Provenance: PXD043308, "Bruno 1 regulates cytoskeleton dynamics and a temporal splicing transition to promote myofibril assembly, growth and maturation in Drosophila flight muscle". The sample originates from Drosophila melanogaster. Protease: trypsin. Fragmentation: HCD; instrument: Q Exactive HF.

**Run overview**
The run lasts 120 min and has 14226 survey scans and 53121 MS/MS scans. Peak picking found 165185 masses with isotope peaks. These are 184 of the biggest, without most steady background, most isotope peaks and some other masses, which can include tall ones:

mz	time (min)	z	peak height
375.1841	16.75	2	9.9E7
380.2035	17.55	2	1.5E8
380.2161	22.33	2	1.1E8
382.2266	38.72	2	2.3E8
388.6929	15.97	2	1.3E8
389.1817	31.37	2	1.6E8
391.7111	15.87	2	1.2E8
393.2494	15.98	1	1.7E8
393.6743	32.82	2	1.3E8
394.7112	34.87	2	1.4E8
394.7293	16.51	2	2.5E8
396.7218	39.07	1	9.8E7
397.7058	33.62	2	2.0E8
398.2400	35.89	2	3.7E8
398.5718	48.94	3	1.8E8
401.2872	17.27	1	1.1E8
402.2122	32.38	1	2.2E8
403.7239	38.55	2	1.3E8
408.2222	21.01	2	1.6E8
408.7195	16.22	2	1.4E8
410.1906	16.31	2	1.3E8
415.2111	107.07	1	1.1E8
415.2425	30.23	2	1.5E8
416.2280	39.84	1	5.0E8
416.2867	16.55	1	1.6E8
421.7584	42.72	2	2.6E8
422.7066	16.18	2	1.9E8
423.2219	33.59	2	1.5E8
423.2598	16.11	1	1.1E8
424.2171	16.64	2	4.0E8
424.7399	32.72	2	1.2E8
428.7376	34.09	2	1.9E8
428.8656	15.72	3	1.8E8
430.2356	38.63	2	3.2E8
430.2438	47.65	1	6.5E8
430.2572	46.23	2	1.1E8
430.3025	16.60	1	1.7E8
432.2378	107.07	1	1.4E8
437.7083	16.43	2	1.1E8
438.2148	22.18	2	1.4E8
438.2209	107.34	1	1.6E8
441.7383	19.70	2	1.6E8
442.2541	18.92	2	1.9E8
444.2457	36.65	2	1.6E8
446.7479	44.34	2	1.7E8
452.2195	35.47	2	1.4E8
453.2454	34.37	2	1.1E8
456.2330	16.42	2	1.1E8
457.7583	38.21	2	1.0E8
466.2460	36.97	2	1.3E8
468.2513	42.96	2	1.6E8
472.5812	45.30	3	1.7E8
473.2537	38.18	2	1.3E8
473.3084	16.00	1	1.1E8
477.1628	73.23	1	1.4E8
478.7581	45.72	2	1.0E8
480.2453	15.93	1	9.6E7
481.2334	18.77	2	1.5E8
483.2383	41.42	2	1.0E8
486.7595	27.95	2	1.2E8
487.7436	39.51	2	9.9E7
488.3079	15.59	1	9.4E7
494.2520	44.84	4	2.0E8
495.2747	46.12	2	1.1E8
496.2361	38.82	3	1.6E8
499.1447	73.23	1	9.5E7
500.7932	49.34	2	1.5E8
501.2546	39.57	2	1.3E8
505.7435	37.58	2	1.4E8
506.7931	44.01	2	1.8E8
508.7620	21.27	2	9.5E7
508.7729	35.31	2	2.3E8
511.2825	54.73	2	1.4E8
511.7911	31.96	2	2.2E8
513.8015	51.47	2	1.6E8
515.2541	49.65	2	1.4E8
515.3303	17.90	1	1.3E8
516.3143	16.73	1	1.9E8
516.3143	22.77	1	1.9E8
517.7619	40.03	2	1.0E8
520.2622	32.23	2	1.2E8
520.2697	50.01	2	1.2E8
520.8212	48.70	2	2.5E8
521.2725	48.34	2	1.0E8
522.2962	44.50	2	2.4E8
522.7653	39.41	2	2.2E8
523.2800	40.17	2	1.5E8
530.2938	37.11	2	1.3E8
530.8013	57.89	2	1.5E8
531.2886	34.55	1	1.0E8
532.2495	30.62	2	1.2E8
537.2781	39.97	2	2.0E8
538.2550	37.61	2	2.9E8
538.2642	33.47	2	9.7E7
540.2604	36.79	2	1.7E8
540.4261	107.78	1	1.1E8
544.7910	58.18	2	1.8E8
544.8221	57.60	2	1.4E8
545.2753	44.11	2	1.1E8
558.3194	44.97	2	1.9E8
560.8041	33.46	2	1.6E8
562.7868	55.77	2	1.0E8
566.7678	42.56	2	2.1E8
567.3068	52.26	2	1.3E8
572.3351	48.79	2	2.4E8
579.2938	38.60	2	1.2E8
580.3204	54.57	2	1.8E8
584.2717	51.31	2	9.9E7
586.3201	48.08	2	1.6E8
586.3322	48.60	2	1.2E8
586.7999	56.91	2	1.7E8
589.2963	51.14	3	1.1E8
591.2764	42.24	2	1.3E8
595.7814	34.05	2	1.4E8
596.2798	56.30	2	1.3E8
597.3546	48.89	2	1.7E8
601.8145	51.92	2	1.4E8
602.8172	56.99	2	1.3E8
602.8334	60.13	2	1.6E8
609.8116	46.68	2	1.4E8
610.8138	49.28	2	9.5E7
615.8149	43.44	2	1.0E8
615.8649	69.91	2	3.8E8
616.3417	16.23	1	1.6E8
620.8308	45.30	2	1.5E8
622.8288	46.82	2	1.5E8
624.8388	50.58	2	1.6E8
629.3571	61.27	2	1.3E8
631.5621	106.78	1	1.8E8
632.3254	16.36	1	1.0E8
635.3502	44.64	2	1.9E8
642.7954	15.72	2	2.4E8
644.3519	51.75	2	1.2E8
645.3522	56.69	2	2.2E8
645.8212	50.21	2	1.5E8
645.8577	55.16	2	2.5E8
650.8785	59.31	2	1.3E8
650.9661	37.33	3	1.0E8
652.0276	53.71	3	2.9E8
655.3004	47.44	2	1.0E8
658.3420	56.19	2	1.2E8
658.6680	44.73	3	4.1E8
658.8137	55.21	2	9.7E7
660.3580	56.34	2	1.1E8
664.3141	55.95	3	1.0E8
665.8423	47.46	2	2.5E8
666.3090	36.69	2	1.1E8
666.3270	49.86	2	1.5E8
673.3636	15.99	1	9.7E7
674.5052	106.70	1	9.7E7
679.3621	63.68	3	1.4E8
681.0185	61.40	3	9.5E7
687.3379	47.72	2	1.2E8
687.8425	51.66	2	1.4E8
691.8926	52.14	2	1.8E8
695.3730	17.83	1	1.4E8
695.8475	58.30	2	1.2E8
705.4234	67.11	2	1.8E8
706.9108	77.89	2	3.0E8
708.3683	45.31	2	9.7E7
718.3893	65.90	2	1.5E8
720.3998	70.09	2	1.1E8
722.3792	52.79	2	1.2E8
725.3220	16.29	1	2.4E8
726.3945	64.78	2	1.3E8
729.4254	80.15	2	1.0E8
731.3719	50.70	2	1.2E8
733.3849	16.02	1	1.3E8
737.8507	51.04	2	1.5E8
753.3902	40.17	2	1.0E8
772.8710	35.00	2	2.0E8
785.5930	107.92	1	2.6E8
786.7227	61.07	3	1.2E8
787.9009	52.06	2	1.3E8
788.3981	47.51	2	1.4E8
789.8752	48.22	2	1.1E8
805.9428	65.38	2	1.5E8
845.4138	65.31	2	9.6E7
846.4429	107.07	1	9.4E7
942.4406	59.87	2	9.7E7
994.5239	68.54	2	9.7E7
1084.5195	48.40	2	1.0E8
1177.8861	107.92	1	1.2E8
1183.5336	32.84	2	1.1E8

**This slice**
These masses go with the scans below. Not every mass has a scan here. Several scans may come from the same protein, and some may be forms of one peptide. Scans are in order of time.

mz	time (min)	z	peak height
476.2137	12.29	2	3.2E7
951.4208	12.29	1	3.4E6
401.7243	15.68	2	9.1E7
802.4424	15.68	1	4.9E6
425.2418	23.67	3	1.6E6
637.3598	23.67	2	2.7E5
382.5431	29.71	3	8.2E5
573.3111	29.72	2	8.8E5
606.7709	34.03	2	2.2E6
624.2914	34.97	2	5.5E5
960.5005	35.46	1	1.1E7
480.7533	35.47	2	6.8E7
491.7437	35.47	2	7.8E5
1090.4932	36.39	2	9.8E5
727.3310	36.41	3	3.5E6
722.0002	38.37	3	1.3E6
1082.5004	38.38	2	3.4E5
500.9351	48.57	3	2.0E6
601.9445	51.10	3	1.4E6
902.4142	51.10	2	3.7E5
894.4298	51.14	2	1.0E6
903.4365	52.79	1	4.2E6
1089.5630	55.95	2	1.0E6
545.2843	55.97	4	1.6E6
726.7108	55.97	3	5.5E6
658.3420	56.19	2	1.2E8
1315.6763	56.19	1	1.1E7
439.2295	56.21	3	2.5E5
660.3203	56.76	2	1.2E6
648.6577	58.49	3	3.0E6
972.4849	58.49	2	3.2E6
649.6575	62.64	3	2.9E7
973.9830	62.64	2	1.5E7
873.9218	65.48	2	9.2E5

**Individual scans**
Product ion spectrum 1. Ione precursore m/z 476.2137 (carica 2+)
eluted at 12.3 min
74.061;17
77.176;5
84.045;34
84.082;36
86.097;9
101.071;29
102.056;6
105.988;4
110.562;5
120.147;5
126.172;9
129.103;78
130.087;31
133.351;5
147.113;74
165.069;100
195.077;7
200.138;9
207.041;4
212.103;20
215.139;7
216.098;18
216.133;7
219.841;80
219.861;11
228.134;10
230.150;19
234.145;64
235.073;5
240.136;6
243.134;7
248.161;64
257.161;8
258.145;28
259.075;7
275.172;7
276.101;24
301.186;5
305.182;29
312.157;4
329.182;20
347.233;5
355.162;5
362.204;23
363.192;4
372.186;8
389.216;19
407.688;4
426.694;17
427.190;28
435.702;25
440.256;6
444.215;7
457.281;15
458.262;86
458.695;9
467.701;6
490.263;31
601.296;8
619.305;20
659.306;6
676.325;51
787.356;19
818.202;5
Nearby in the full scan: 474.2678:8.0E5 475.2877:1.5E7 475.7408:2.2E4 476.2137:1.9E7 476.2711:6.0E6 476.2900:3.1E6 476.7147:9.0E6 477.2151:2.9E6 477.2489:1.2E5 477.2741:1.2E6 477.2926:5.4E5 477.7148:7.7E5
Fragment assignments:
147.11 → y1
275.17 → y2
389.22 → y3
490.26 → y4
619.31 → y5
676.33 → y6
276.10 → b2
129.10 → y1-H2O
130.09 → y1-NH3
257.16 → y2-H2O
258.15 → y2-NH3
372.19 → y3-NH3
601.30 → y5-H2O
659.31 → y6-NH3
787.36 → y7-NH3
212.10 → b2-CH4SO
259.08 → b2-NH3
444.22 → parent-CH4SO^2
467.70 → parent-NH3^2
74.06 → imm(T)
84.05 → imm(E-H2O)
84.08 → imm(K-NH3)
101.07 → imm(Q)
102.06 → imm(E)
Putative peptide: M(ox)QGETNQK - confident, 99%
Source protein: Myosin heavy chain, muscle (Mhc, P05661)

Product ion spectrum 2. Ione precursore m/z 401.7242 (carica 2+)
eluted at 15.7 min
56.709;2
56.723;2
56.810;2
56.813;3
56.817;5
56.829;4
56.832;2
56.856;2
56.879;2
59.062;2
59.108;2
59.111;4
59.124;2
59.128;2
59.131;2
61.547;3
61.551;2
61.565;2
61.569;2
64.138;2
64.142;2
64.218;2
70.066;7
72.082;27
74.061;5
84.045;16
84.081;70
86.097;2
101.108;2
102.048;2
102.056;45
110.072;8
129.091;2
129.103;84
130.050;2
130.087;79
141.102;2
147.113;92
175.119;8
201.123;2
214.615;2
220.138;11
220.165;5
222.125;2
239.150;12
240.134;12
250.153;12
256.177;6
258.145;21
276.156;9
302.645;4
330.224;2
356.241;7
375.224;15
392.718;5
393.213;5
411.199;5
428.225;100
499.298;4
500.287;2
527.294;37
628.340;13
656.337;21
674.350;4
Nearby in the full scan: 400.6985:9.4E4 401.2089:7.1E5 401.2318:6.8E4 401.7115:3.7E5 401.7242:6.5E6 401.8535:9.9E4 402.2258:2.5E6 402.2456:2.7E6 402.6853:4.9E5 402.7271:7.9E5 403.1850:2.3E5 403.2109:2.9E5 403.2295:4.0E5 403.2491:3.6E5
Fragment assignments:
147.11 → y1
276.16 → y2
375.22 → y3
256.18 → b2
428.23 → b4
214.62 → b4^2
527.29 → b5
656.34 → b6
129.10 → y1-H2O
130.09 → y1-NH3
258.15 → y2-H2O
239.15 → b2-NH3
411.20 → b4-NH3
499.30 → a5
628.34 → a6
392.72 → parent-H2O^2
393.21 → parent-NH3^2
72.08 → imm(V)
84.05 → imm(E-H2O)
84.08 → imm(K-NH3)
101.11 → imm(K)
102.06 → imm(E)
Putative peptide: VRGDVEK - fairly confident, 95%
Source protein: Myosin heavy chain, muscle (Mhc, P05661)

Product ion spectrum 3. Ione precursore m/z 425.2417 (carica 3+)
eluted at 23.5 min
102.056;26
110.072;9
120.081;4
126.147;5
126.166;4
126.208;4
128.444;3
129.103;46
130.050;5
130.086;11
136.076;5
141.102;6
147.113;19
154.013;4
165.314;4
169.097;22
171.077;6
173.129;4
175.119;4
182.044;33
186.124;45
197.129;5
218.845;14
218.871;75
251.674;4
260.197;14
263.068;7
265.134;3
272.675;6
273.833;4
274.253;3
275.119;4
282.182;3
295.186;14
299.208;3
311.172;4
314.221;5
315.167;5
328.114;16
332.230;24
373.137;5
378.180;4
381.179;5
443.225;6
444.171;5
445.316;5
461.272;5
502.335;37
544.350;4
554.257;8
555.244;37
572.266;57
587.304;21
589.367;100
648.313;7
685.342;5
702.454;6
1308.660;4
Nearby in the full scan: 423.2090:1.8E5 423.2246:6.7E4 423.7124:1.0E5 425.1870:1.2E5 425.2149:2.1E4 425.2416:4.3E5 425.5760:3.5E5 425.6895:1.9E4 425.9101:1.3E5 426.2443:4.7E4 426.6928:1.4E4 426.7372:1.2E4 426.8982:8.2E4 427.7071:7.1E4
Fragment assignments:
147.11 → y1
332.23 → y2
445.32 → y3
502.34 → y4
251.67 → y4^2
589.37 → y5
295.19 → y5^2
702.45 → y6
315.17 → b3
443.23 → b4
572.27 → b5
685.34 → b6
129.10 → y1-H2O
130.09 → y1-NH3
314.22 → y2-H2O
554.26 → b5-H2O
555.24 → b5-NH3
378.18 → b7-NH3^2
299.21 → LK(cam) internal
373.14 → DQE internal
444.17 → ADQE internal
102.06 → imm(E)
Putative peptide: KADQEISGLK(cam)K - fairly confident, 90%
Source protein: Myosin heavy chain, muscle (Mhc, P05661)

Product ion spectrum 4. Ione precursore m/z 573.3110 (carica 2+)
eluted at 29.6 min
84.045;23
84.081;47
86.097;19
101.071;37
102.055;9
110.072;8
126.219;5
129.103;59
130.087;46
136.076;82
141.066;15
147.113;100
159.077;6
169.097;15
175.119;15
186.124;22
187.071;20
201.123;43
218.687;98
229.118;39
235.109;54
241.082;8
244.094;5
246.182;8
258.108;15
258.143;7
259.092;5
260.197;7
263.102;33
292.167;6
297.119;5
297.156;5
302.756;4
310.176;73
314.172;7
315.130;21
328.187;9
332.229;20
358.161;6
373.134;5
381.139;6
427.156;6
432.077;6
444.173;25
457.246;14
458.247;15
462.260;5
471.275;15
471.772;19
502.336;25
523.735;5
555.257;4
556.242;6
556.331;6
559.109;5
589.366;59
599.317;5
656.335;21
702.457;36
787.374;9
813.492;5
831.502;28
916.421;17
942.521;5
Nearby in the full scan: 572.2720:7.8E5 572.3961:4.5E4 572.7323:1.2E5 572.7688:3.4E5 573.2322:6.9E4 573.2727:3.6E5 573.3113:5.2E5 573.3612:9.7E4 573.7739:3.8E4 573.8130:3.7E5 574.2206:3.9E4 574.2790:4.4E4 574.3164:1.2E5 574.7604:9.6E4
Relative to scan 3, the neutral mass is about 128.10 Da lighter. Shared peaks include that scan's y1, y2, y4, y5 and y6. Shifted by that mass: scan 3's b3 to 187.07 (b2 here), b4 to 315.13 (b3 here), b5 to 444.17 (b4 here).
Fragment assignments:
147.11 → y1
332.23 → y2
502.34 → y4
589.37 → y5
702.46 → y6
831.50 → y7
187.07 → b2
315.13 → b3
444.17 → b4
129.10 → y1-H2O
130.09 → y1-NH3
813.49 → y7-H2O
942.52 → y8-NH3
471.28 → y8-H2O^2
471.77 → y8-NH3^2
297.12 → b3-H2O
159.08 → a2
258.14 → ISG internal
373.13 → DQE internal
84.05 → imm(E-H2O)
84.08 → imm(K-NH3)
86.10 → imm(L/I)
101.07 → imm(Q)
102.06 → imm(E)
Putative peptide: ADQEISGLK(cam)K - fairly confident, 90%
Source protein: Myosin heavy chain, muscle (Mhc, P05661)

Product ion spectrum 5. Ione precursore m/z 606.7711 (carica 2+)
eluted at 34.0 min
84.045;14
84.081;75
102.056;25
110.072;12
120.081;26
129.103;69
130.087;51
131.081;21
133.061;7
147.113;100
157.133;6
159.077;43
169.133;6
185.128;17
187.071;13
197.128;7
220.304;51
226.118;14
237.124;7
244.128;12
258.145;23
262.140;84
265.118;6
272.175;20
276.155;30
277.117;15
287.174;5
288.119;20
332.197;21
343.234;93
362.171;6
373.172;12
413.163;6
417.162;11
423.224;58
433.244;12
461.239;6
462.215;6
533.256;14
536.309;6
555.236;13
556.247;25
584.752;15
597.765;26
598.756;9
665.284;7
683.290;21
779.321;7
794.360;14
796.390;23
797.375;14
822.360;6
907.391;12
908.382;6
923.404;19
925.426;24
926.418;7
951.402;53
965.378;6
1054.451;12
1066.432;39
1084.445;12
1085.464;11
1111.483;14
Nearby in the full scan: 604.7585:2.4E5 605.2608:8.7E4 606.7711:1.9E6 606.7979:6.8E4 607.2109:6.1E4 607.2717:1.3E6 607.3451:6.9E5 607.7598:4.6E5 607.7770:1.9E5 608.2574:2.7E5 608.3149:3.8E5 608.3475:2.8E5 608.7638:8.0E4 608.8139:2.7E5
Fragment assignments:
147.11 → y1
262.14 → y2
413.16 → y3
555.24 → y5
683.29 → y6
796.39 → y7
925.43 → y8
1054.45 → y9
1111.48 → y10
556.25 → y10^2
159.08 → b2
288.12 → b3
417.16 → b4
951.40 → b9
1066.43 → b10
129.10 → y1-H2O
130.09 → y1-NH3
244.13 → y2-H2O
665.28 → y6-H2O
131.08 → a2
923.40 → a9
597.77 → parent-H2O^2
187.07 → GE internal
84.05 → imm(E-H2O)
84.08 → imm(K-NH3)
102.06 → imm(E)
Putative peptide: TGEELQAAEDK plus a sodium ion in place of a proton (+21.982 Da), site not determined - fairly confident, 90%
Source protein: Myosin heavy chain, muscle (Mhc, P05661)

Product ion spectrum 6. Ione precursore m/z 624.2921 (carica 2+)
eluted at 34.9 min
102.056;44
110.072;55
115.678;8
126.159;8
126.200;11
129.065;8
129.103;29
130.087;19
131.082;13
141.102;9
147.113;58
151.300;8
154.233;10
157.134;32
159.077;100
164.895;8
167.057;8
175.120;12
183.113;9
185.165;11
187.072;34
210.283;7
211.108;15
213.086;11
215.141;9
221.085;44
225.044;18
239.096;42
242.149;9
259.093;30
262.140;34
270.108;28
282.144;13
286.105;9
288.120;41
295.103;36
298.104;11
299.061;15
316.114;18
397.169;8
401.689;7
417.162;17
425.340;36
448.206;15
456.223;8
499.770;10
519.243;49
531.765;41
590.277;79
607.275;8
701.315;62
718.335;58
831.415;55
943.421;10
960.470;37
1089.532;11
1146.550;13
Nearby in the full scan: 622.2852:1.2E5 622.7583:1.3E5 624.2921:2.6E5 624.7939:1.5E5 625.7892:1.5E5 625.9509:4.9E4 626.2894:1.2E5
Compared with scan 5, the neutral mass is about 35.04 Da heavier. Shared peaks include scan 5's b2, b3, b4, y1 and y2. Moved by the same mass: that scan's y3 to 448.21, y5 to 590.28, y6 to 718.34, y7 to 831.42, y8 to 960.47.
Fragment assignments:
147.11 → y1
262.14 → y2
448.21 → y3
519.24 → y4
590.28 → y5
718.34 → y6
831.42 → y7
960.47 → y8
159.08 → b2
288.12 → b3
417.16 → b4
129.10 → y1-H2O
130.09 → y1-NH3
701.32 → y6-NH3
270.11 → b3-H2O
131.08 → a2
187.07 → GE internal
242.15 → LQ internal
259.09 → EE internal
298.10 → GEE-H2O internal
316.11 → GEE internal
102.06 → imm(E)
Putative peptide: TGEELQAAE(cam)DK - leaning, 75%
Source protein: Myosin heavy chain, muscle (Mhc, P05661), if the peptide is right

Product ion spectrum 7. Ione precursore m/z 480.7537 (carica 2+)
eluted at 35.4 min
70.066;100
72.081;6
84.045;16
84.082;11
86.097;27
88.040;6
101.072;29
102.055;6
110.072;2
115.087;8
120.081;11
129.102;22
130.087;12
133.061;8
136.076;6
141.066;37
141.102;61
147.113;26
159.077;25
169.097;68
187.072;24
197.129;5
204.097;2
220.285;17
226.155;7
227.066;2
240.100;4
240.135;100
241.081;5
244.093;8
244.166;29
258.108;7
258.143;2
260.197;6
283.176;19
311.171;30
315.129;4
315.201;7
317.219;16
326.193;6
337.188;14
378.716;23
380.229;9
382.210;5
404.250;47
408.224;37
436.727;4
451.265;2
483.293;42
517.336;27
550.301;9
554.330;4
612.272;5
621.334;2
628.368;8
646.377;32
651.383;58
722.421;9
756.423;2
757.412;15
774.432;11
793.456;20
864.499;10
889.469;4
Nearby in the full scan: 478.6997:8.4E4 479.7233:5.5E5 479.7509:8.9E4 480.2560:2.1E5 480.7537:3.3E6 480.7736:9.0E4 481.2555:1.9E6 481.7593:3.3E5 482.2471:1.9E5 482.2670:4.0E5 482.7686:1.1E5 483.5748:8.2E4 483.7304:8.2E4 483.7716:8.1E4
Against scan 4, the neutral mass is about 185.11 Da lighter. Shared peaks include scan 4's b2, b3 and y1. Shifted by that mass: scan 4's y4 to 317.22 (y3 here), y5 to 404.25 (y4 here), y6 to 517.34 (y5 here), y7 to 646.38 (y6 here).
Fragment assignments:
147.11 → y1
260.20 → y2
317.22 → y3
404.25 → y4
517.34 → y5
646.38 → y6
774.43 → y7
889.47 → y8
187.07 → b2
315.13 → b3
129.10 → y1-H2O
130.09 → y1-NH3
628.37 → y6-H2O
756.42 → y7-H2O
757.41 → y7-NH3
378.72 → y7-H2O^2
159.08 → a2
240.14 → ISG-H2O internal
258.14 → ISG internal
84.05 → imm(E-H2O)
84.08 → imm(K-NH3)
86.10 → imm(L/I)
88.04 → imm(D)
101.07 → imm(Q)
102.06 → imm(E)
Putative peptide: ADQEISGLK - confident, 99%
Source protein: Myosin heavy chain, muscle (Mhc, P05661)

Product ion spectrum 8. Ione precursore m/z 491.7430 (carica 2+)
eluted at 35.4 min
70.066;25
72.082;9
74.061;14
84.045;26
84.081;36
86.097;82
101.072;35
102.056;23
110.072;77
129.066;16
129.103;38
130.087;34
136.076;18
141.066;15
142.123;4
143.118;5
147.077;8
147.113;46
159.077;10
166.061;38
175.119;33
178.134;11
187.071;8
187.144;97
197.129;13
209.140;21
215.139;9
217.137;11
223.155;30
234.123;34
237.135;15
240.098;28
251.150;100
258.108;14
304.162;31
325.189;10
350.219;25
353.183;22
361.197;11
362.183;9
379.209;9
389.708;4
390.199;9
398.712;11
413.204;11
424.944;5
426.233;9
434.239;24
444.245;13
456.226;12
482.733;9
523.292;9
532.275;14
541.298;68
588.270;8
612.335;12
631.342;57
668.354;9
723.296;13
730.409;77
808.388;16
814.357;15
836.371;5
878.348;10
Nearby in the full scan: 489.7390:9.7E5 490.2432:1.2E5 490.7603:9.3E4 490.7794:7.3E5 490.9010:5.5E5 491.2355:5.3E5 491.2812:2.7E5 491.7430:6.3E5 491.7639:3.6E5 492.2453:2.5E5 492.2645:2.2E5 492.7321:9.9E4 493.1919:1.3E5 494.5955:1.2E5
Compared with scan 7, this peptide measures about 21.98 Da heavier. The peaks in common include that scan's b2 and y1. Moved by the same mass: that scan's y6 to 668.35.
Fragment assignments:
147.11 → y1
668.35 → y6
398.71 → y7^2
456.23 → y8^2
187.07 → b2
723.30 → b7
836.37 → b8
129.10 → y1-H2O
130.09 → y1-NH3
389.71 → y7-H2O^2
390.20 → y7-NH3^2
159.08 → a2
808.39 → a8
84.05 → imm(Q-NH3)
84.08 → imm(K-NH3)
86.10 → imm(L/I)
101.07 → imm(Q)
Putative peptide: ADQEISGLK, carrying a sodium ion in place of a proton (+21.982 Da) at an undetermined site - tentative, 55%
Source protein: Myosin heavy chain, muscle (Mhc, P05661), if the peptide is right

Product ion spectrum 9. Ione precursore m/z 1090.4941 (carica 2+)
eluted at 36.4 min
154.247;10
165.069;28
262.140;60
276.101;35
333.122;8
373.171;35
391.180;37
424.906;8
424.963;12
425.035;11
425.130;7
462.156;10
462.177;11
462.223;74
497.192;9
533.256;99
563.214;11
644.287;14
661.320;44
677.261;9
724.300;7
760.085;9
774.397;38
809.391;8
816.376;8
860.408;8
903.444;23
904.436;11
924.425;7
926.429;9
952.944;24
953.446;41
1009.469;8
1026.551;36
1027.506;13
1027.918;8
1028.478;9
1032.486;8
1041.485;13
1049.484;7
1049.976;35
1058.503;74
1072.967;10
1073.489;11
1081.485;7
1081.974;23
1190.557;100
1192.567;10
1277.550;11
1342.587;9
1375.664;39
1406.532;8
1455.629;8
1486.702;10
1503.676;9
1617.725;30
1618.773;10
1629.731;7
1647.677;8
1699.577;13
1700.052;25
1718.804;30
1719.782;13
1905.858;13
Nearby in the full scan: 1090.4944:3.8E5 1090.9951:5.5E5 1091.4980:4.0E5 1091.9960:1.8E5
Compared with scan 1, the neutral mass is about 1228.56 Da heavier. Recurring here: scan 1's b2. Moved by the same mass: scan 1's y1 to 1375.66 (y12 here), y4 to 1718.80 (y15 here).
Fragment assignments:
262.14 → y2
391.18 → y3
462.22 → y4
533.26 → y5
661.32 → y6
774.40 → y7
903.44 → y8
1032.49 → y9
1190.56 → y11
1375.66 → y12
809.39 → y14^2
1718.80 → y15
924.43 → y16^2
952.94 → y17^2
276.10 → b2
333.12 → b3
462.16 → b4
563.21 → b5
677.26 → b6
1277.55 → b11
373.17 → y3-H2O
644.29 → y6-NH3
1486.70 → y13-NH3
926.43 → b8-CH4SO
1073.49 → b9-H2O
1342.59 → b12-CH4SO
1629.73 → b14-H2O
1081.49 → parent-H2O^2
1081.97 → parent-NH3^2
953.45 → y17^2+i
Putative peptide: M(ox)QGETNQK(cam)TGEELQAAEDK - fairly confident, 90%
Source protein: Myosin heavy chain, muscle (Mhc, P05661)

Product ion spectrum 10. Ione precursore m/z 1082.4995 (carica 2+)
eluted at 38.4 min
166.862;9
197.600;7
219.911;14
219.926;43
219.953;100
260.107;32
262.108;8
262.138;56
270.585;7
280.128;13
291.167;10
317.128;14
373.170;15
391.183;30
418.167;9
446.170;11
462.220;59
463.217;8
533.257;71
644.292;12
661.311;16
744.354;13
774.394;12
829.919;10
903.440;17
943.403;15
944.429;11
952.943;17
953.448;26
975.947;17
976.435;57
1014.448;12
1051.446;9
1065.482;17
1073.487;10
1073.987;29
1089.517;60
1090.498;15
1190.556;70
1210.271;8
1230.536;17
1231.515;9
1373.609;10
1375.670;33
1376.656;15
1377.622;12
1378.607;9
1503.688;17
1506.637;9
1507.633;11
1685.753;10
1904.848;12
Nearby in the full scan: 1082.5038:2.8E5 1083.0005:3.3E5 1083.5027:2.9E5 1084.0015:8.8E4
Against scan 9, the neutral mass is about 15.99 Da lighter. Shared peaks include scan 9's y4, y5, y6, y7, y8, y11, y12 and y17^2. Moved by the same mass: that scan's b2 to 260.11, b3 to 317.13, b4 to 446.17.
Fragment assignments:
262.14 → y2
391.18 → y3
462.22 → y4
533.26 → y5
661.31 → y6
774.39 → y7
903.44 → y8
1089.52 → y10
1190.56 → y11
1375.67 → y12
952.94 → y17^2
260.11 → b2
317.13 → b3
446.17 → b4
1503.69 → b13
373.17 → y3-H2O
644.29 → y6-NH3
944.43 → y17-NH3^2
1685.75 → b15-NH3
943.40 → b17-NH3^2
1073.49 → parent-H2O^2
1073.99 → parent-NH3^2
953.45 → y17^2+i
Putative peptide: MQGETNQK(cam)TGEELQAAEDK - fairly confident, 90%
Source protein: Myosin heavy chain, muscle (Mhc, P05661)

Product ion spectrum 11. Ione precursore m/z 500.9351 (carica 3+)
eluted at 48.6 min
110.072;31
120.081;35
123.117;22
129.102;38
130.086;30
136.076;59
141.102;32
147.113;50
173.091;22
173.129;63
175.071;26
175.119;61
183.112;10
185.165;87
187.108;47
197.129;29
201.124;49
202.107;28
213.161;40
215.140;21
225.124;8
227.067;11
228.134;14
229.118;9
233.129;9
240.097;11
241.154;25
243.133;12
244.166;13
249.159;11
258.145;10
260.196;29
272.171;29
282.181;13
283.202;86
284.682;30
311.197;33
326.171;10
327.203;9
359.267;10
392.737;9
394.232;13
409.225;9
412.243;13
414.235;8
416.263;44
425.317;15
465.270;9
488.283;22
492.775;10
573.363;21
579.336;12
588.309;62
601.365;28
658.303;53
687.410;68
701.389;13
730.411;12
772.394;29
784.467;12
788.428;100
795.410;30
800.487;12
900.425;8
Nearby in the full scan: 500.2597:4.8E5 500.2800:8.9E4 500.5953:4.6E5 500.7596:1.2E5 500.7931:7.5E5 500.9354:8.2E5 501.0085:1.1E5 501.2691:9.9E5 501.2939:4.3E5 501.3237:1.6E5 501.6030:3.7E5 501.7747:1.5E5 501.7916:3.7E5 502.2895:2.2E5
Fragment assignments:
147.11 → y1
488.28 → y4
601.37 → y5
730.41 → y6
414.24 → b3
658.30 → b5
900.43 → b7
129.10 → y1-H2O
130.09 → y1-NH3
258.15 → y2-NH3
Putative peptide: K(cam)DIEDLELNVQK - doubtful, 30%
Source protein: Myosin heavy chain, muscle (Mhc, P05661), if the peptide is right

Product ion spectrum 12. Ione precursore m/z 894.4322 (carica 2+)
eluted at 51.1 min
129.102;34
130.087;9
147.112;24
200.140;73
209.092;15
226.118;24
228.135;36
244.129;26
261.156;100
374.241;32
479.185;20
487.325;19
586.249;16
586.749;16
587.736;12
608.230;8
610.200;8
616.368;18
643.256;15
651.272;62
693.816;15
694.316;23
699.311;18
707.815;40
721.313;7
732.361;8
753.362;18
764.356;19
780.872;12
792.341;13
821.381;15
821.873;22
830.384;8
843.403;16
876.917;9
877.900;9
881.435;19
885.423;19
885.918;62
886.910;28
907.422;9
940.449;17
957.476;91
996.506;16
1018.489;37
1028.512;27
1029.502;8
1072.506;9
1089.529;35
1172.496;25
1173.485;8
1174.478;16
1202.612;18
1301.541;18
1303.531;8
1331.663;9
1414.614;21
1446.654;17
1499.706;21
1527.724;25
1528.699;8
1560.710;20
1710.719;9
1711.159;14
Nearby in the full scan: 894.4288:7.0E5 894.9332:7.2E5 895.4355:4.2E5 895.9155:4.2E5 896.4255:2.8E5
Fragment assignments:
147.11 → y1
261.16 → y2
374.24 → y3
487.33 → y4
616.37 → y5
881.44 → y7
1018.49 → y8
1089.53 → y9
1202.61 → y10
1331.66 → y11
1560.71 → y13
780.87 → y13^2
228.14 → b2
586.25 → b5
907.42 → b8
1172.50 → b10
586.75 → b10^2
1301.54 → b11
651.27 → b11^2
1414.61 → b12
707.82 → b12^2
1527.72 → b13
764.36 → b13^2
821.38 → b14^2
129.10 → y1-H2O
130.09 → y1-NH3
244.13 → y2-NH3
1072.51 → y9-NH3
699.31 → b12-NH3^2
200.14 → a2
1499.71 → a13
885.42 → parent-H2O^2
885.92 → parent-NH3^2
Putative peptide: NLNDEIAHQDELINK, carrying a sodium ion in place of a proton (+21.982 Da) at an undetermined site - fairly confident, 90%
Source protein: Myosin heavy chain, muscle (Mhc, P05661)

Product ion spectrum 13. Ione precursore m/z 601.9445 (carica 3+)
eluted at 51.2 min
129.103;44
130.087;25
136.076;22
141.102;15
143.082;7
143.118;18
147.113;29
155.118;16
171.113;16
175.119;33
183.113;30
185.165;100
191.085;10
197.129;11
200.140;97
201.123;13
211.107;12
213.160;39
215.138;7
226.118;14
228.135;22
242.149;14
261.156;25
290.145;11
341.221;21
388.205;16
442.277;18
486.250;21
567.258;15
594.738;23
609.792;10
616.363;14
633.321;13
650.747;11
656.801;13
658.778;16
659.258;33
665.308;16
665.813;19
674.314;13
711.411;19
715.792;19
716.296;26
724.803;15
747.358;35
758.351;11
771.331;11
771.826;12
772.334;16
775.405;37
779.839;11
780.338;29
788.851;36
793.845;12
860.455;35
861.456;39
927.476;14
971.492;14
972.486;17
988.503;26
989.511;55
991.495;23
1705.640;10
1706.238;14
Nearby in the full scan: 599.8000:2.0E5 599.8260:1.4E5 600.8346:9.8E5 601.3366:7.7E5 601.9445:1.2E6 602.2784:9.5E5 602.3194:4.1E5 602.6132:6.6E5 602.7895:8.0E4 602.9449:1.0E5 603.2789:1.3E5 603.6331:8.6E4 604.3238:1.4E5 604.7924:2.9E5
Compared with scan 12, the neutral mass is about 15.96 Da heavier. Recurring here: scan 12's b2, y1, y2 and y5. Shifted by that mass, divided by the ion's charge: that scan's b10^2 to 594.74, b11^2 to 659.26, b12^2 to 715.79, b13^2 to 772.33, y13^2 to 788.85.
Fragment assignments:
147.11 → y1
261.16 → y2
616.36 → y5
609.79 → y10^2
674.31 → y11^2
788.85 → y13^2
228.14 → b2
594.74 → b10^2
659.26 → b11^2
715.79 → b12^2
772.33 → b13^2
129.10 → y1-H2O
130.09 → y1-NH3
665.31 → y11-H2O^2
665.81 → y11-NH3^2
779.84 → y13-H2O^2
780.34 → y13-NH3^2
211.11 → b2-NH3
650.75 → b11-NH3^2
200.14 → a2
341.22 → LIN internal
716.30 → b12^2+i
Putative peptide: NLNDEIAHQDELINK plus a calcium ion in place of two protons (+37.947 Da), site not determined - fairly confident, 90%
Source protein: Myosin heavy chain, muscle (Mhc, P05661)

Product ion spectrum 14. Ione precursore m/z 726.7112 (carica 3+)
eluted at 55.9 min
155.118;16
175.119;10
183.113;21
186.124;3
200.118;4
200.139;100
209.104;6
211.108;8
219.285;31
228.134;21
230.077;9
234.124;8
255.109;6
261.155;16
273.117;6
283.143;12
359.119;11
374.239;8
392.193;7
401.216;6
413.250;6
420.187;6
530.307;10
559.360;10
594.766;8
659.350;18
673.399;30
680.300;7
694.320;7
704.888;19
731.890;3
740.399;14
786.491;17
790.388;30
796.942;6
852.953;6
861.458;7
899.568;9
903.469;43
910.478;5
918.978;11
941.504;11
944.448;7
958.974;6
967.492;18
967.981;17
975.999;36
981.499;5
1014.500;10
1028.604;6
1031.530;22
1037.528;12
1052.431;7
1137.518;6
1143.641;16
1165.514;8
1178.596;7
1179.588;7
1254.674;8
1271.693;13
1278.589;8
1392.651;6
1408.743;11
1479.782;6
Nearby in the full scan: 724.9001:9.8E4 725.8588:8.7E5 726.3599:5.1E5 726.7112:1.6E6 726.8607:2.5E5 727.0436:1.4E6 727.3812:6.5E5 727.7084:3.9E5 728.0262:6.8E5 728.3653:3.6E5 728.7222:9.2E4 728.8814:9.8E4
Relative to scan 13, this peptide measures about 374.30 Da heavier. Recurring here: that scan's b2 and y2. Shifted by that mass, divided by the ion's charge: that scan's y10^2 to 796.94 (y13^2 here), y11^2 to 861.46 (y14^2 here), y13^2 to 976.00 (y16^2 here).
Fragment assignments:
261.16 → y2
374.24 → y3
559.36 → y4
673.40 → y5
786.49 → y6
899.57 → y7
1028.60 → y8
1143.64 → y9
1271.69 → y10
1408.74 → y11
704.89 → y11^2
1479.78 → y12
740.40 → y12^2
796.94 → y13^2
861.46 → y14^2
918.98 → y15^2
976.00 → y16^2
228.13 → b2
1392.65 → b12
1254.67 → y10-NH3
731.89 → y12-NH3^2
852.95 → y14-NH3^2
910.48 → y15-NH3^2
967.49 → y16-NH3^2
211.11 → b2-NH3
200.14 → a2
209.10 → AH internal
230.08 → ND internal
359.12 → NDE internal
413.25 → INK(cam) internal
Putative peptide: NLNDEIAHQDELINK(cam)LNK - fairly confident, 90%
Source protein: Myosin heavy chain, muscle (Mhc, P05661)

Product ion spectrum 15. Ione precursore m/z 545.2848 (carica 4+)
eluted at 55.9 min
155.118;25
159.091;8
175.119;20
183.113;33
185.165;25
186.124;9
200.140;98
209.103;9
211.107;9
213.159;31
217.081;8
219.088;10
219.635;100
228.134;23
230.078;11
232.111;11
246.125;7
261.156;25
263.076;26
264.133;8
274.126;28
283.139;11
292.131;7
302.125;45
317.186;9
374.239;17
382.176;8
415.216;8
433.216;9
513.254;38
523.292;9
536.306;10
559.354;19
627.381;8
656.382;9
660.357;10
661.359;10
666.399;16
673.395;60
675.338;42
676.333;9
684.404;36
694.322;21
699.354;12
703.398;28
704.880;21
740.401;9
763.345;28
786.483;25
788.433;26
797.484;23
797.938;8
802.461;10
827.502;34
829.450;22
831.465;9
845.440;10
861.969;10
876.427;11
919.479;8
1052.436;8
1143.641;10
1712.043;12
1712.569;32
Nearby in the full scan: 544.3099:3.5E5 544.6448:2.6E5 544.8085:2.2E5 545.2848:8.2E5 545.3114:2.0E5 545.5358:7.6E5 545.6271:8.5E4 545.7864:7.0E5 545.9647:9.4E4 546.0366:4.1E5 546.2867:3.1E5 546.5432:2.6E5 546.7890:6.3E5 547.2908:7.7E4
The same neutral mass as scan 14, in a different charge state and at about the same time. Shared peaks include scan 14's y2, y3, y4, y5, y6, y9, y11^2 and y12^2.
Fragment assignments:
261.16 → y2
374.24 → y3
559.35 → y4
673.40 → y5
786.48 → y6
1143.64 → y9
704.88 → y11^2
740.40 → y12^2
228.13 → b2
656.38 → y5-NH3
788.43 → y13-NH3^2
211.11 → b2-NH3
200.14 → a2
Putative peptide: NLNDEIAHQDELINK(cam)LNK - fairly confident, 90%
Source protein: Myosin heavy chain, muscle (Mhc, P05661)

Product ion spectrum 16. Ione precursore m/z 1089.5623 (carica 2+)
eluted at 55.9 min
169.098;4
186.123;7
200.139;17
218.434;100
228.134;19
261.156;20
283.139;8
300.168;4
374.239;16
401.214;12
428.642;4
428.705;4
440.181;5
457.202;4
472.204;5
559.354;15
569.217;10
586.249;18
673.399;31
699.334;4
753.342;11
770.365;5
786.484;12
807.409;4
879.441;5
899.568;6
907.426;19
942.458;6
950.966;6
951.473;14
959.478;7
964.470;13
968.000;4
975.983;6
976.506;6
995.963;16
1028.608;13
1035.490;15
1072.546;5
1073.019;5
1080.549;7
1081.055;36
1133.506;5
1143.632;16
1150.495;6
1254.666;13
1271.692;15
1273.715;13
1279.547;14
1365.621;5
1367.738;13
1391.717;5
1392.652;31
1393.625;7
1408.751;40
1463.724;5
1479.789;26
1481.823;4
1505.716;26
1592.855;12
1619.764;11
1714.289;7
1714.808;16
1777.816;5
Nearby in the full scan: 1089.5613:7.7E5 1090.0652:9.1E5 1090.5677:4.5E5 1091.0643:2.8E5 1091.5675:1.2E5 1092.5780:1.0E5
Same neutral mass as scan 15, at another charge and at about the same time. Shared peaks include scan 15's b2, y2, y3, y4, y5, y6 and y9.
Fragment assignments:
261.16 → y2
374.24 → y3
559.35 → y4
673.40 → y5
786.48 → y6
899.57 → y7
1028.61 → y8
1143.63 → y9
1271.69 → y10
1408.75 → y11
1479.79 → y12
1592.86 → y13
975.98 → y16^2
228.13 → b2
457.20 → b4
586.25 → b5
699.33 → b6
770.37 → b7
907.43 → b8
1035.49 → b9
1150.50 → b10
1279.55 → b11
1392.65 → b12
1505.72 → b13
1619.76 → b14
959.48 → b16^2
1254.67 → y10-NH3
1391.72 → y11-NH3
440.18 → b4-NH3
569.22 → b5-NH3
753.34 → b7-NH3
950.97 → b16-NH3^2
200.14 → a2
1080.55 → parent-H2O^2
1081.06 → parent-NH3^2
300.17 → NK(cam) internal
472.20 → LNDE internal
Putative peptide: NLNDEIAHQDELINK(cam)LNK - fairly confident, 90%
Source protein: Myosin heavy chain, muscle (Mhc, P05661)

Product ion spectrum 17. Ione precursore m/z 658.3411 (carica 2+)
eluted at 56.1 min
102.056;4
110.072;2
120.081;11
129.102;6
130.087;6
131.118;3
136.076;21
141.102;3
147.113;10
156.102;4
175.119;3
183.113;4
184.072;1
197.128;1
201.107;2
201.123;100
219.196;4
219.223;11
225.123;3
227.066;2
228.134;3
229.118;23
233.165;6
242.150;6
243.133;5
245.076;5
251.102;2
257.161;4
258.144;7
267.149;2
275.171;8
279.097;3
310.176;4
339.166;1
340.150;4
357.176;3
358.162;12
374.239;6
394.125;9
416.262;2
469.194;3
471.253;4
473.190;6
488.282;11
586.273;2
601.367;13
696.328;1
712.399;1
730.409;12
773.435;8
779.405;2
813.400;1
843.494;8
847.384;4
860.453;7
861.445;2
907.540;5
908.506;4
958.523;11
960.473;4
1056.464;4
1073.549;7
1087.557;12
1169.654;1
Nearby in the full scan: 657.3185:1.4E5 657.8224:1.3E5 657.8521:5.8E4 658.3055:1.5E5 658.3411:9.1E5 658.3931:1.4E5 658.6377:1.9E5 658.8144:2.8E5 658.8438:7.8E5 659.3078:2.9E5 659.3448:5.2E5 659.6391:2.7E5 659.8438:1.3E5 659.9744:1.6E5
Fragment assignments:
147.11 → y1
275.17 → y2
374.24 → y3
488.28 → y4
601.37 → y5
730.41 → y6
843.49 → y7
958.52 → y8
1087.56 → y9
229.12 → b2
358.16 → b3
473.19 → b4
586.27 → b5
129.10 → y1-H2O
130.09 → y1-NH3
257.16 → y2-H2O
258.14 → y2-NH3
471.25 → y4-NH3
712.40 → y6-H2O
340.15 → b3-H2O
201.12 → a2
225.12 → IE-H2O internal
227.07 → ED-H2O internal
228.13 → LN internal
243.13 → IE internal
245.08 → ED internal
339.17 → ELN-H2O internal
357.18 → ELN internal
102.06 → imm(E)
Putative peptide: DIEDLELNVQK - confident, 99%
Source protein: Myosin heavy chain, muscle (Mhc, P05661)

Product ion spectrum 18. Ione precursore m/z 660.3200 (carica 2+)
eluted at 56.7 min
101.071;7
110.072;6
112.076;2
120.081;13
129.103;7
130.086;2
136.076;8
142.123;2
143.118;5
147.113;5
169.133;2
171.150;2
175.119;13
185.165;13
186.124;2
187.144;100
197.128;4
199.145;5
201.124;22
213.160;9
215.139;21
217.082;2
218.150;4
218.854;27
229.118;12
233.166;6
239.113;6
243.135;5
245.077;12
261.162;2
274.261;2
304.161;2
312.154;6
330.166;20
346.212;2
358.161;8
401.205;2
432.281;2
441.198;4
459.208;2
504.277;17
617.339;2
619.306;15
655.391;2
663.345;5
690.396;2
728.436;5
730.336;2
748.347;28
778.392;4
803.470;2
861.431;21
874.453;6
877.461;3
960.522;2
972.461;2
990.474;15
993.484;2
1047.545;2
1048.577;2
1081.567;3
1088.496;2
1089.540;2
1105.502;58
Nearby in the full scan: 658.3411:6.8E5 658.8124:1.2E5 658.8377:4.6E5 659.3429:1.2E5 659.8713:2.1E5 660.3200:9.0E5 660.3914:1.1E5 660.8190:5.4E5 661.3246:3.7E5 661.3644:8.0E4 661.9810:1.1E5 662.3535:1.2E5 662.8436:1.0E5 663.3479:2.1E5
Fragment assignments:
175.12 → y1
304.16 → y2
504.28 → y4
619.31 → y5
748.35 → y6
861.43 → y7
990.47 → y8
1105.50 → y9
215.14 → b2
330.17 → b3
459.21 → b4
730.34 → y6-H2O
972.46 → y8-H2O
197.13 → b2-H2O
312.15 → b3-H2O
441.20 → b4-H2O
187.14 → a2
201.12 → SL internal
217.08 → DE-CO internal
229.12 → LD internal
243.14 → EL internal
245.08 → DE internal
358.16 → LDE internal
Putative peptide: TLDELEDSLER - confident, 99%
Source protein: Myosin heavy chain, muscle (Mhc, P05661)

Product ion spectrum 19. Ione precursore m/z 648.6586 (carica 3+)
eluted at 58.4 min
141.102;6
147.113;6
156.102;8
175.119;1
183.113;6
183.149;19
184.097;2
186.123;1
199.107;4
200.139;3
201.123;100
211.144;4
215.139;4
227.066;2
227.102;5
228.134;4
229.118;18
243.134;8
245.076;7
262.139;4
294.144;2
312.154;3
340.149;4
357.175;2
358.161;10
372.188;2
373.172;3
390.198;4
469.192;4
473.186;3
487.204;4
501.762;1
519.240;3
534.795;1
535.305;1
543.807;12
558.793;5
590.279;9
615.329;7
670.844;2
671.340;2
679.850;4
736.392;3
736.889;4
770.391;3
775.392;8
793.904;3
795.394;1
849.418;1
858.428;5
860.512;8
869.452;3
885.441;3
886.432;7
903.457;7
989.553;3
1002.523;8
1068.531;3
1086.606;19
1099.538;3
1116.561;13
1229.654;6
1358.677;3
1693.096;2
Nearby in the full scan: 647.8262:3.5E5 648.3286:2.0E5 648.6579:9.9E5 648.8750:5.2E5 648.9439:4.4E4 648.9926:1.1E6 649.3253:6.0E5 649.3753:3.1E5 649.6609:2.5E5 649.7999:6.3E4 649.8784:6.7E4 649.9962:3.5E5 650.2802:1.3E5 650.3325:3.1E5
Compared with scan 17, the neutral mass is about 628.29 Da heavier. Shared peaks include that scan's b2, b3, b4 and y1. Shifted by that mass: scan 17's y2 to 903.46 (y7 here), y3 to 1002.52 (y8 here), y4 to 1116.56 (y9 here), y5 to 1229.65 (y10 here), y6 to 1358.68 (y11 here).
Fragment assignments:
147.11 → y1
262.14 → y2
390.20 → y3
519.24 → y4
590.28 → y5
775.39 → y6
903.46 → y7
1002.52 → y8
501.76 → y8^2
1116.56 → y9
558.79 → y9^2
1229.65 → y10
615.33 → y10^2
1358.68 → y11
679.85 → y11^2
736.39 → y12^2
793.90 → y13^2
858.43 → y14^2
229.12 → b2
358.16 → b3
473.19 → b4
372.19 → y3-H2O
373.17 → y3-NH3
885.44 → y7-H2O
886.43 → y7-NH3
1099.54 → y9-NH3
670.84 → y11-H2O^2
671.34 → y11-NH3^2
849.42 → y14-H2O^2
340.15 → b3-H2O
201.12 → a2
200.14 → LN-CO internal
215.14 → IE-CO internal
227.07 → ED-H2O internal
228.13 → LN internal
243.13 → IE internal
245.08 → ED internal
357.18 → ELN internal
487.20 → EDLE internal
736.89 → y12^2+i
Putative peptide: DIEDLELNVQK(cam)AEQDK - fairly confident, 90%
Source protein: Myosin heavy chain, muscle (Mhc, P05661)

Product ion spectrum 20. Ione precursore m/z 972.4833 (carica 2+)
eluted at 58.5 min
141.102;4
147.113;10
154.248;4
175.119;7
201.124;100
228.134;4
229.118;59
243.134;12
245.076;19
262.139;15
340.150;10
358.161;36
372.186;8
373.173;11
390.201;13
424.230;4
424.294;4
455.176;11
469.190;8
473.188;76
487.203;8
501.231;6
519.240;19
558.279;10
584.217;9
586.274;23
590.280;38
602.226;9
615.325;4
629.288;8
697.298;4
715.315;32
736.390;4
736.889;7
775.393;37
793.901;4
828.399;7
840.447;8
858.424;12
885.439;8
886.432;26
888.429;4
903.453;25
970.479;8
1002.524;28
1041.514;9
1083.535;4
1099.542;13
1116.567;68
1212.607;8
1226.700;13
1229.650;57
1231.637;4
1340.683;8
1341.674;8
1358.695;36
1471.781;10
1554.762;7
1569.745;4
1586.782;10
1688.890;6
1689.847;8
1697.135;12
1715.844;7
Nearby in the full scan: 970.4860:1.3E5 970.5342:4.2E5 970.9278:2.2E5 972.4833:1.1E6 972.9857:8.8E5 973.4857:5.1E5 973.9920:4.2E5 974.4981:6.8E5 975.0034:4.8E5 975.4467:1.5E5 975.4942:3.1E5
Same neutral mass as scan 19, at another charge and at about the same time. The peaks in common include scan 19's y8, y9, y10, y10^2, y11, y12^2, y13^2 and y14^2.
Fragment assignments:
147.11 → y1
262.14 → y2
390.20 → y3
519.24 → y4
590.28 → y5
775.39 → y6
903.45 → y7
1002.52 → y8
1116.57 → y9
1229.65 → y10
615.33 → y10^2
1358.70 → y11
1471.78 → y12
736.39 → y12^2
1586.78 → y13
793.90 → y13^2
1715.84 → y14
858.42 → y14^2
229.12 → b2
358.16 → b3
473.19 → b4
586.27 → b5
715.32 → b6
828.40 → b7
1041.51 → b9
1554.76 → b13
372.19 → y3-H2O
373.17 → y3-NH3
501.23 → y4-H2O
885.44 → y7-H2O
886.43 → y7-NH3
1099.54 → y9-NH3
1212.61 → y10-NH3
1340.68 → y11-H2O
1341.67 → y11-NH3
340.15 → b3-H2O
455.18 → b4-H2O
697.30 → b6-H2O
201.12 → a2
558.28 → a5
228.13 → LN internal
243.13 → IE internal
245.08 → ED internal
487.20 → EDLE internal
Putative peptide: DIEDLELNVQK(cam)AEQDK - fairly confident, 90%
Source protein: Myosin heavy chain, muscle (Mhc, P05661)

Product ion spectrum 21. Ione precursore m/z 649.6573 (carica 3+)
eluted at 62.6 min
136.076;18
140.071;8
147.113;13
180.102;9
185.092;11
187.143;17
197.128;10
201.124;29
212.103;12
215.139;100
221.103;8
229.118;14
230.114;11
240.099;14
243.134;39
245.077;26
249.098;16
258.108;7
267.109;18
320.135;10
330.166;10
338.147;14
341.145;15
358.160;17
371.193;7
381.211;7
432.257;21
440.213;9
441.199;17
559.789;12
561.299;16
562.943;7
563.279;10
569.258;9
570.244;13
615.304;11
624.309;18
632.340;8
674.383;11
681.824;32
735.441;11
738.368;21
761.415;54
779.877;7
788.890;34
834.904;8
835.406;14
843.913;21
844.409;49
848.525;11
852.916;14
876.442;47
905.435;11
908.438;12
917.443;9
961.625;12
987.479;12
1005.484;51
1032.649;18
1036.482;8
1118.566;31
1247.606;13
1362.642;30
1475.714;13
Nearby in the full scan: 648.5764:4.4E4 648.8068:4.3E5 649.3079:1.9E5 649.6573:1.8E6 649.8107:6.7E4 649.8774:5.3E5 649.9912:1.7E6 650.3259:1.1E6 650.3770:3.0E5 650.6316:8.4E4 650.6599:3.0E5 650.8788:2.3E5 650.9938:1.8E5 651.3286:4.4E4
Fragment assignments:
147.11 → y1
432.26 → y3
561.30 → y4
674.38 → y5
761.42 → y6
381.21 → y6^2
876.44 → y7
1005.48 → y8
1118.57 → y9
559.79 → y9^2
1247.61 → y10
624.31 → y10^2
1362.64 → y11
681.82 → y11^2
1475.71 → y12
738.37 → y12^2
788.89 → y13^2
852.92 → y14^2
917.44 → y15^2
243.13 → b2
371.19 → b3
987.48 → y8-H2O
615.30 → y10-H2O^2
779.88 → y13-H2O^2
843.91 → y14-H2O^2
844.41 → y14-NH3^2
908.44 → y15-H2O^2
215.14 → a2
201.12 → SL internal
212.10 → QT-H2O internal
229.12 → LD internal
230.11 → QT internal
240.10 → EQ-H2O internal
245.08 → DE internal
258.11 → EQ internal
330.17 → TLD internal
358.16 → LDE internal
Putative peptide: LEQTLDELEDSLEREK - confident, 99%
Source protein: Myosin heavy chain, muscle (Mhc, P05661)
Likely co-fragmented peptide: EHALLAFTLGVK [z=2] - b2 267.11, b3 338.15, y7 735.44, y8 848.53, y10 1032.65

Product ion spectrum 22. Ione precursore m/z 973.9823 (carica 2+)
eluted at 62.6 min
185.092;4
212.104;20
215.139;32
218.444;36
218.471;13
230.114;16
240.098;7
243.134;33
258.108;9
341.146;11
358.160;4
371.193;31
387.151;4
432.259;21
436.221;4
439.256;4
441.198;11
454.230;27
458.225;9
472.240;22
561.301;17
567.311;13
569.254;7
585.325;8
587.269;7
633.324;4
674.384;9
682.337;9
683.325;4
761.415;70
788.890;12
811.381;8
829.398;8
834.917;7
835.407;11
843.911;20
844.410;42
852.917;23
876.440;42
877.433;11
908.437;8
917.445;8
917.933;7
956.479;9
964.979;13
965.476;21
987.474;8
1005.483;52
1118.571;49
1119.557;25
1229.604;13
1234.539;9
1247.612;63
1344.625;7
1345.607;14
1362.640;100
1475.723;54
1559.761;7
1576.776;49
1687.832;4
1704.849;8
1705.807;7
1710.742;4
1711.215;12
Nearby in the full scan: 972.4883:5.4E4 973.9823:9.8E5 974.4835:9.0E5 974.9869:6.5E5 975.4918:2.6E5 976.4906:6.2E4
Same neutral mass as scan 21, at another charge and at about the same time. Shared peaks include that scan's y8, y9, y10, y11, y12, y13^2, y14^2 and y15^2.
Fragment assignments:
432.26 → y3
561.30 → y4
674.38 → y5
761.42 → y6
876.44 → y7
1005.48 → y8
1118.57 → y9
1247.61 → y10
1362.64 → y11
1475.72 → y12
1576.78 → y13
788.89 → y13^2
852.92 → y14^2
917.45 → y15^2
243.13 → b2
371.19 → b3
472.24 → b4
585.33 → b5
829.40 → b7
987.47 → y8-H2O
1229.60 → y10-H2O
1344.63 → y11-H2O
1345.61 → y11-NH3
1559.76 → y13-NH3
843.91 → y14-H2O^2
844.41 → y14-NH3^2
908.44 → y15-H2O^2
454.23 → b4-H2O
567.31 → b5-H2O
682.34 → b6-H2O
683.33 → b6-NH3
811.38 → b7-H2O
215.14 → a2
964.98 → parent-H2O^2
965.48 → parent-NH3^2
212.10 → QT-H2O internal
230.11 → QT internal
240.10 → EQ-H2O internal
258.11 → EQ internal
358.16 → LDE internal
458.23 → QTLD internal
Putative peptide: LEQTLDELEDSLEREK - confident, 99%
Source protein: Myosin heavy chain, muscle (Mhc, P05661)

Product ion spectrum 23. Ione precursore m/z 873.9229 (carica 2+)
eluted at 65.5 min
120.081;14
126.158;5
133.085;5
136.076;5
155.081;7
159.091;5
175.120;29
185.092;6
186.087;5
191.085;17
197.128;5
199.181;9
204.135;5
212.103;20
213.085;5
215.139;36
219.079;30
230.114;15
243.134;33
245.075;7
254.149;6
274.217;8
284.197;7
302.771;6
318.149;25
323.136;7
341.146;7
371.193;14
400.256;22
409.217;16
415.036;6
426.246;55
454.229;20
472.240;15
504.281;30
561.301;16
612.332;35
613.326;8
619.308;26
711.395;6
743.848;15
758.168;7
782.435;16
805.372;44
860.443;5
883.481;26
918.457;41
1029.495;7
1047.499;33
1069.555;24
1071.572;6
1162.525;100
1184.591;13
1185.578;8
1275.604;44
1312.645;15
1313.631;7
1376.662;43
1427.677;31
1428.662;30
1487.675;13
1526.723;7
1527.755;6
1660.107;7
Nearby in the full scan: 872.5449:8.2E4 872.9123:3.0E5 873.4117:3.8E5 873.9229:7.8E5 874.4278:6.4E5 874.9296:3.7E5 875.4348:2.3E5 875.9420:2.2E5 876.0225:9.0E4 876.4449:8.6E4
Compared with scan 22, this peptide measures about 200.12 Da lighter. Recurring here: scan 22's b2, b3 and b4. Shifted by that mass: scan 22's y8 to 805.37 (y6 here), y9 to 918.46 (y7 here), y10 to 1047.50 (y8 here), y11 to 1162.53 (y9 here), y12 to 1275.60 (y10 here).
Fragment assignments:
175.12 → y1
504.28 → y4
619.31 → y5
805.37 → y6
918.46 → y7
1047.50 → y8
1162.53 → y9
1275.60 → y10
1376.66 → y11
243.13 → b2
371.19 → b3
472.24 → b4
1029.50 → y8-H2O
454.23 → b4-H2O
215.14 → a2
212.10 → QT-H2O internal
230.11 → QT internal
Putative peptide: LEQTLDELE(cam)DSLER - leaning, 75%
Source protein: Myosin heavy chain, muscle (Mhc, P05661), if the peptide is right

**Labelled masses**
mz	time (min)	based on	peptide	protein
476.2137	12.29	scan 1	M(ox)QGETNQK	Mhc
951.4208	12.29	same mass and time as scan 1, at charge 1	M(ox)QGETNQK	Mhc
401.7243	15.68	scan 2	VRGDVEK	Mhc
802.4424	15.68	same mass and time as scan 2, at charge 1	VRGDVEK	Mhc
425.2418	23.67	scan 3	KADQEISGLK(cam)K	Mhc
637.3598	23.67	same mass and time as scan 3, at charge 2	KADQEISGLK(cam)K	Mhc
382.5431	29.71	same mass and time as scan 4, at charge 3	ADQEISGLK(cam)K	Mhc
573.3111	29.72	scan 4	ADQEISGLK(cam)K	Mhc
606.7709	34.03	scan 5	TGEELQAAEDK with a sodium ion in place of a proton (+21.982 Da) (unlocalised)	Mhc
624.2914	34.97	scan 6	TGEELQAAE(cam)DK (uncertain)	Mhc, if the peptide is right
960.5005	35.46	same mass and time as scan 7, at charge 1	ADQEISGLK	Mhc
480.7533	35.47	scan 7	ADQEISGLK	Mhc
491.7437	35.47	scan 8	ADQEISGLK plus a sodium ion in place of a proton (+21.982 Da), site not determined (uncertain)	Mhc, if the peptide is right
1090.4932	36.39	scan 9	M(ox)QGETNQK(cam)TGEELQAAEDK	Mhc
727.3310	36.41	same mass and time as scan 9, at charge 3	M(ox)QGETNQK(cam)TGEELQAAEDK	Mhc
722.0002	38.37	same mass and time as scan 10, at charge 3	MQGETNQK(cam)TGEELQAAEDK	Mhc
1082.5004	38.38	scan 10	MQGETNQK(cam)TGEELQAAEDK	Mhc
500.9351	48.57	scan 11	K(cam)DIEDLELNVQK (only a guess)	Mhc, if the peptide is right
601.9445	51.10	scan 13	NLNDEIAHQDELINK and a calcium ion in place of two protons (+37.947 Da), position not fixed by the fragments	Mhc
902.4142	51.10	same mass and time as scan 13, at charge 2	NLNDEIAHQDELINK with a calcium ion in place of two protons (+37.947 Da) (unlocalised)	Mhc
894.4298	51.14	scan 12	NLNDEIAHQDELINK + a sodium ion in place of a proton (+21.982 Da) (site open)	Mhc
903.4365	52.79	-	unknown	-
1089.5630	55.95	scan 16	NLNDEIAHQDELINK(cam)LNK	Mhc
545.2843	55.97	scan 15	NLNDEIAHQDELINK(cam)LNK	Mhc
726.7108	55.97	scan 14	NLNDEIAHQDELINK(cam)LNK	Mhc
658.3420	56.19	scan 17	DIEDLELNVQK	Mhc
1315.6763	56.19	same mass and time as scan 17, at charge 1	DIEDLELNVQK	Mhc
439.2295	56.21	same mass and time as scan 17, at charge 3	DIEDLELNVQK	Mhc
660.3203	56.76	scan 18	TLDELEDSLER	Mhc
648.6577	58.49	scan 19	DIEDLELNVQK(cam)AEQDK	Mhc
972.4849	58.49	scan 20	DIEDLELNVQK(cam)AEQDK	Mhc
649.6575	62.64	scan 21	LEQTLDELEDSLEREK	Mhc
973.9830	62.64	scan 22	LEQTLDELEDSLEREK	Mhc
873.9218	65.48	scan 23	LEQTLDELE(cam)DSLER (uncertain)	Mhc, if the peptide is right

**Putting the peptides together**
- Scans 1, 2, 3, 4, 5, 7, 9, 10, 12, 13, 14, 15, 16, 17, 18, 19, 20, 21 and 22: 13 peptides of Myosin heavy chain, muscle (Mhc, P05661). These scans cover residues 941-967, 976-993, 997-1015, 1026-1041 and 1043-1049 of its 1962 residues. Scans 6, 8, 11 and 23 may belong here too.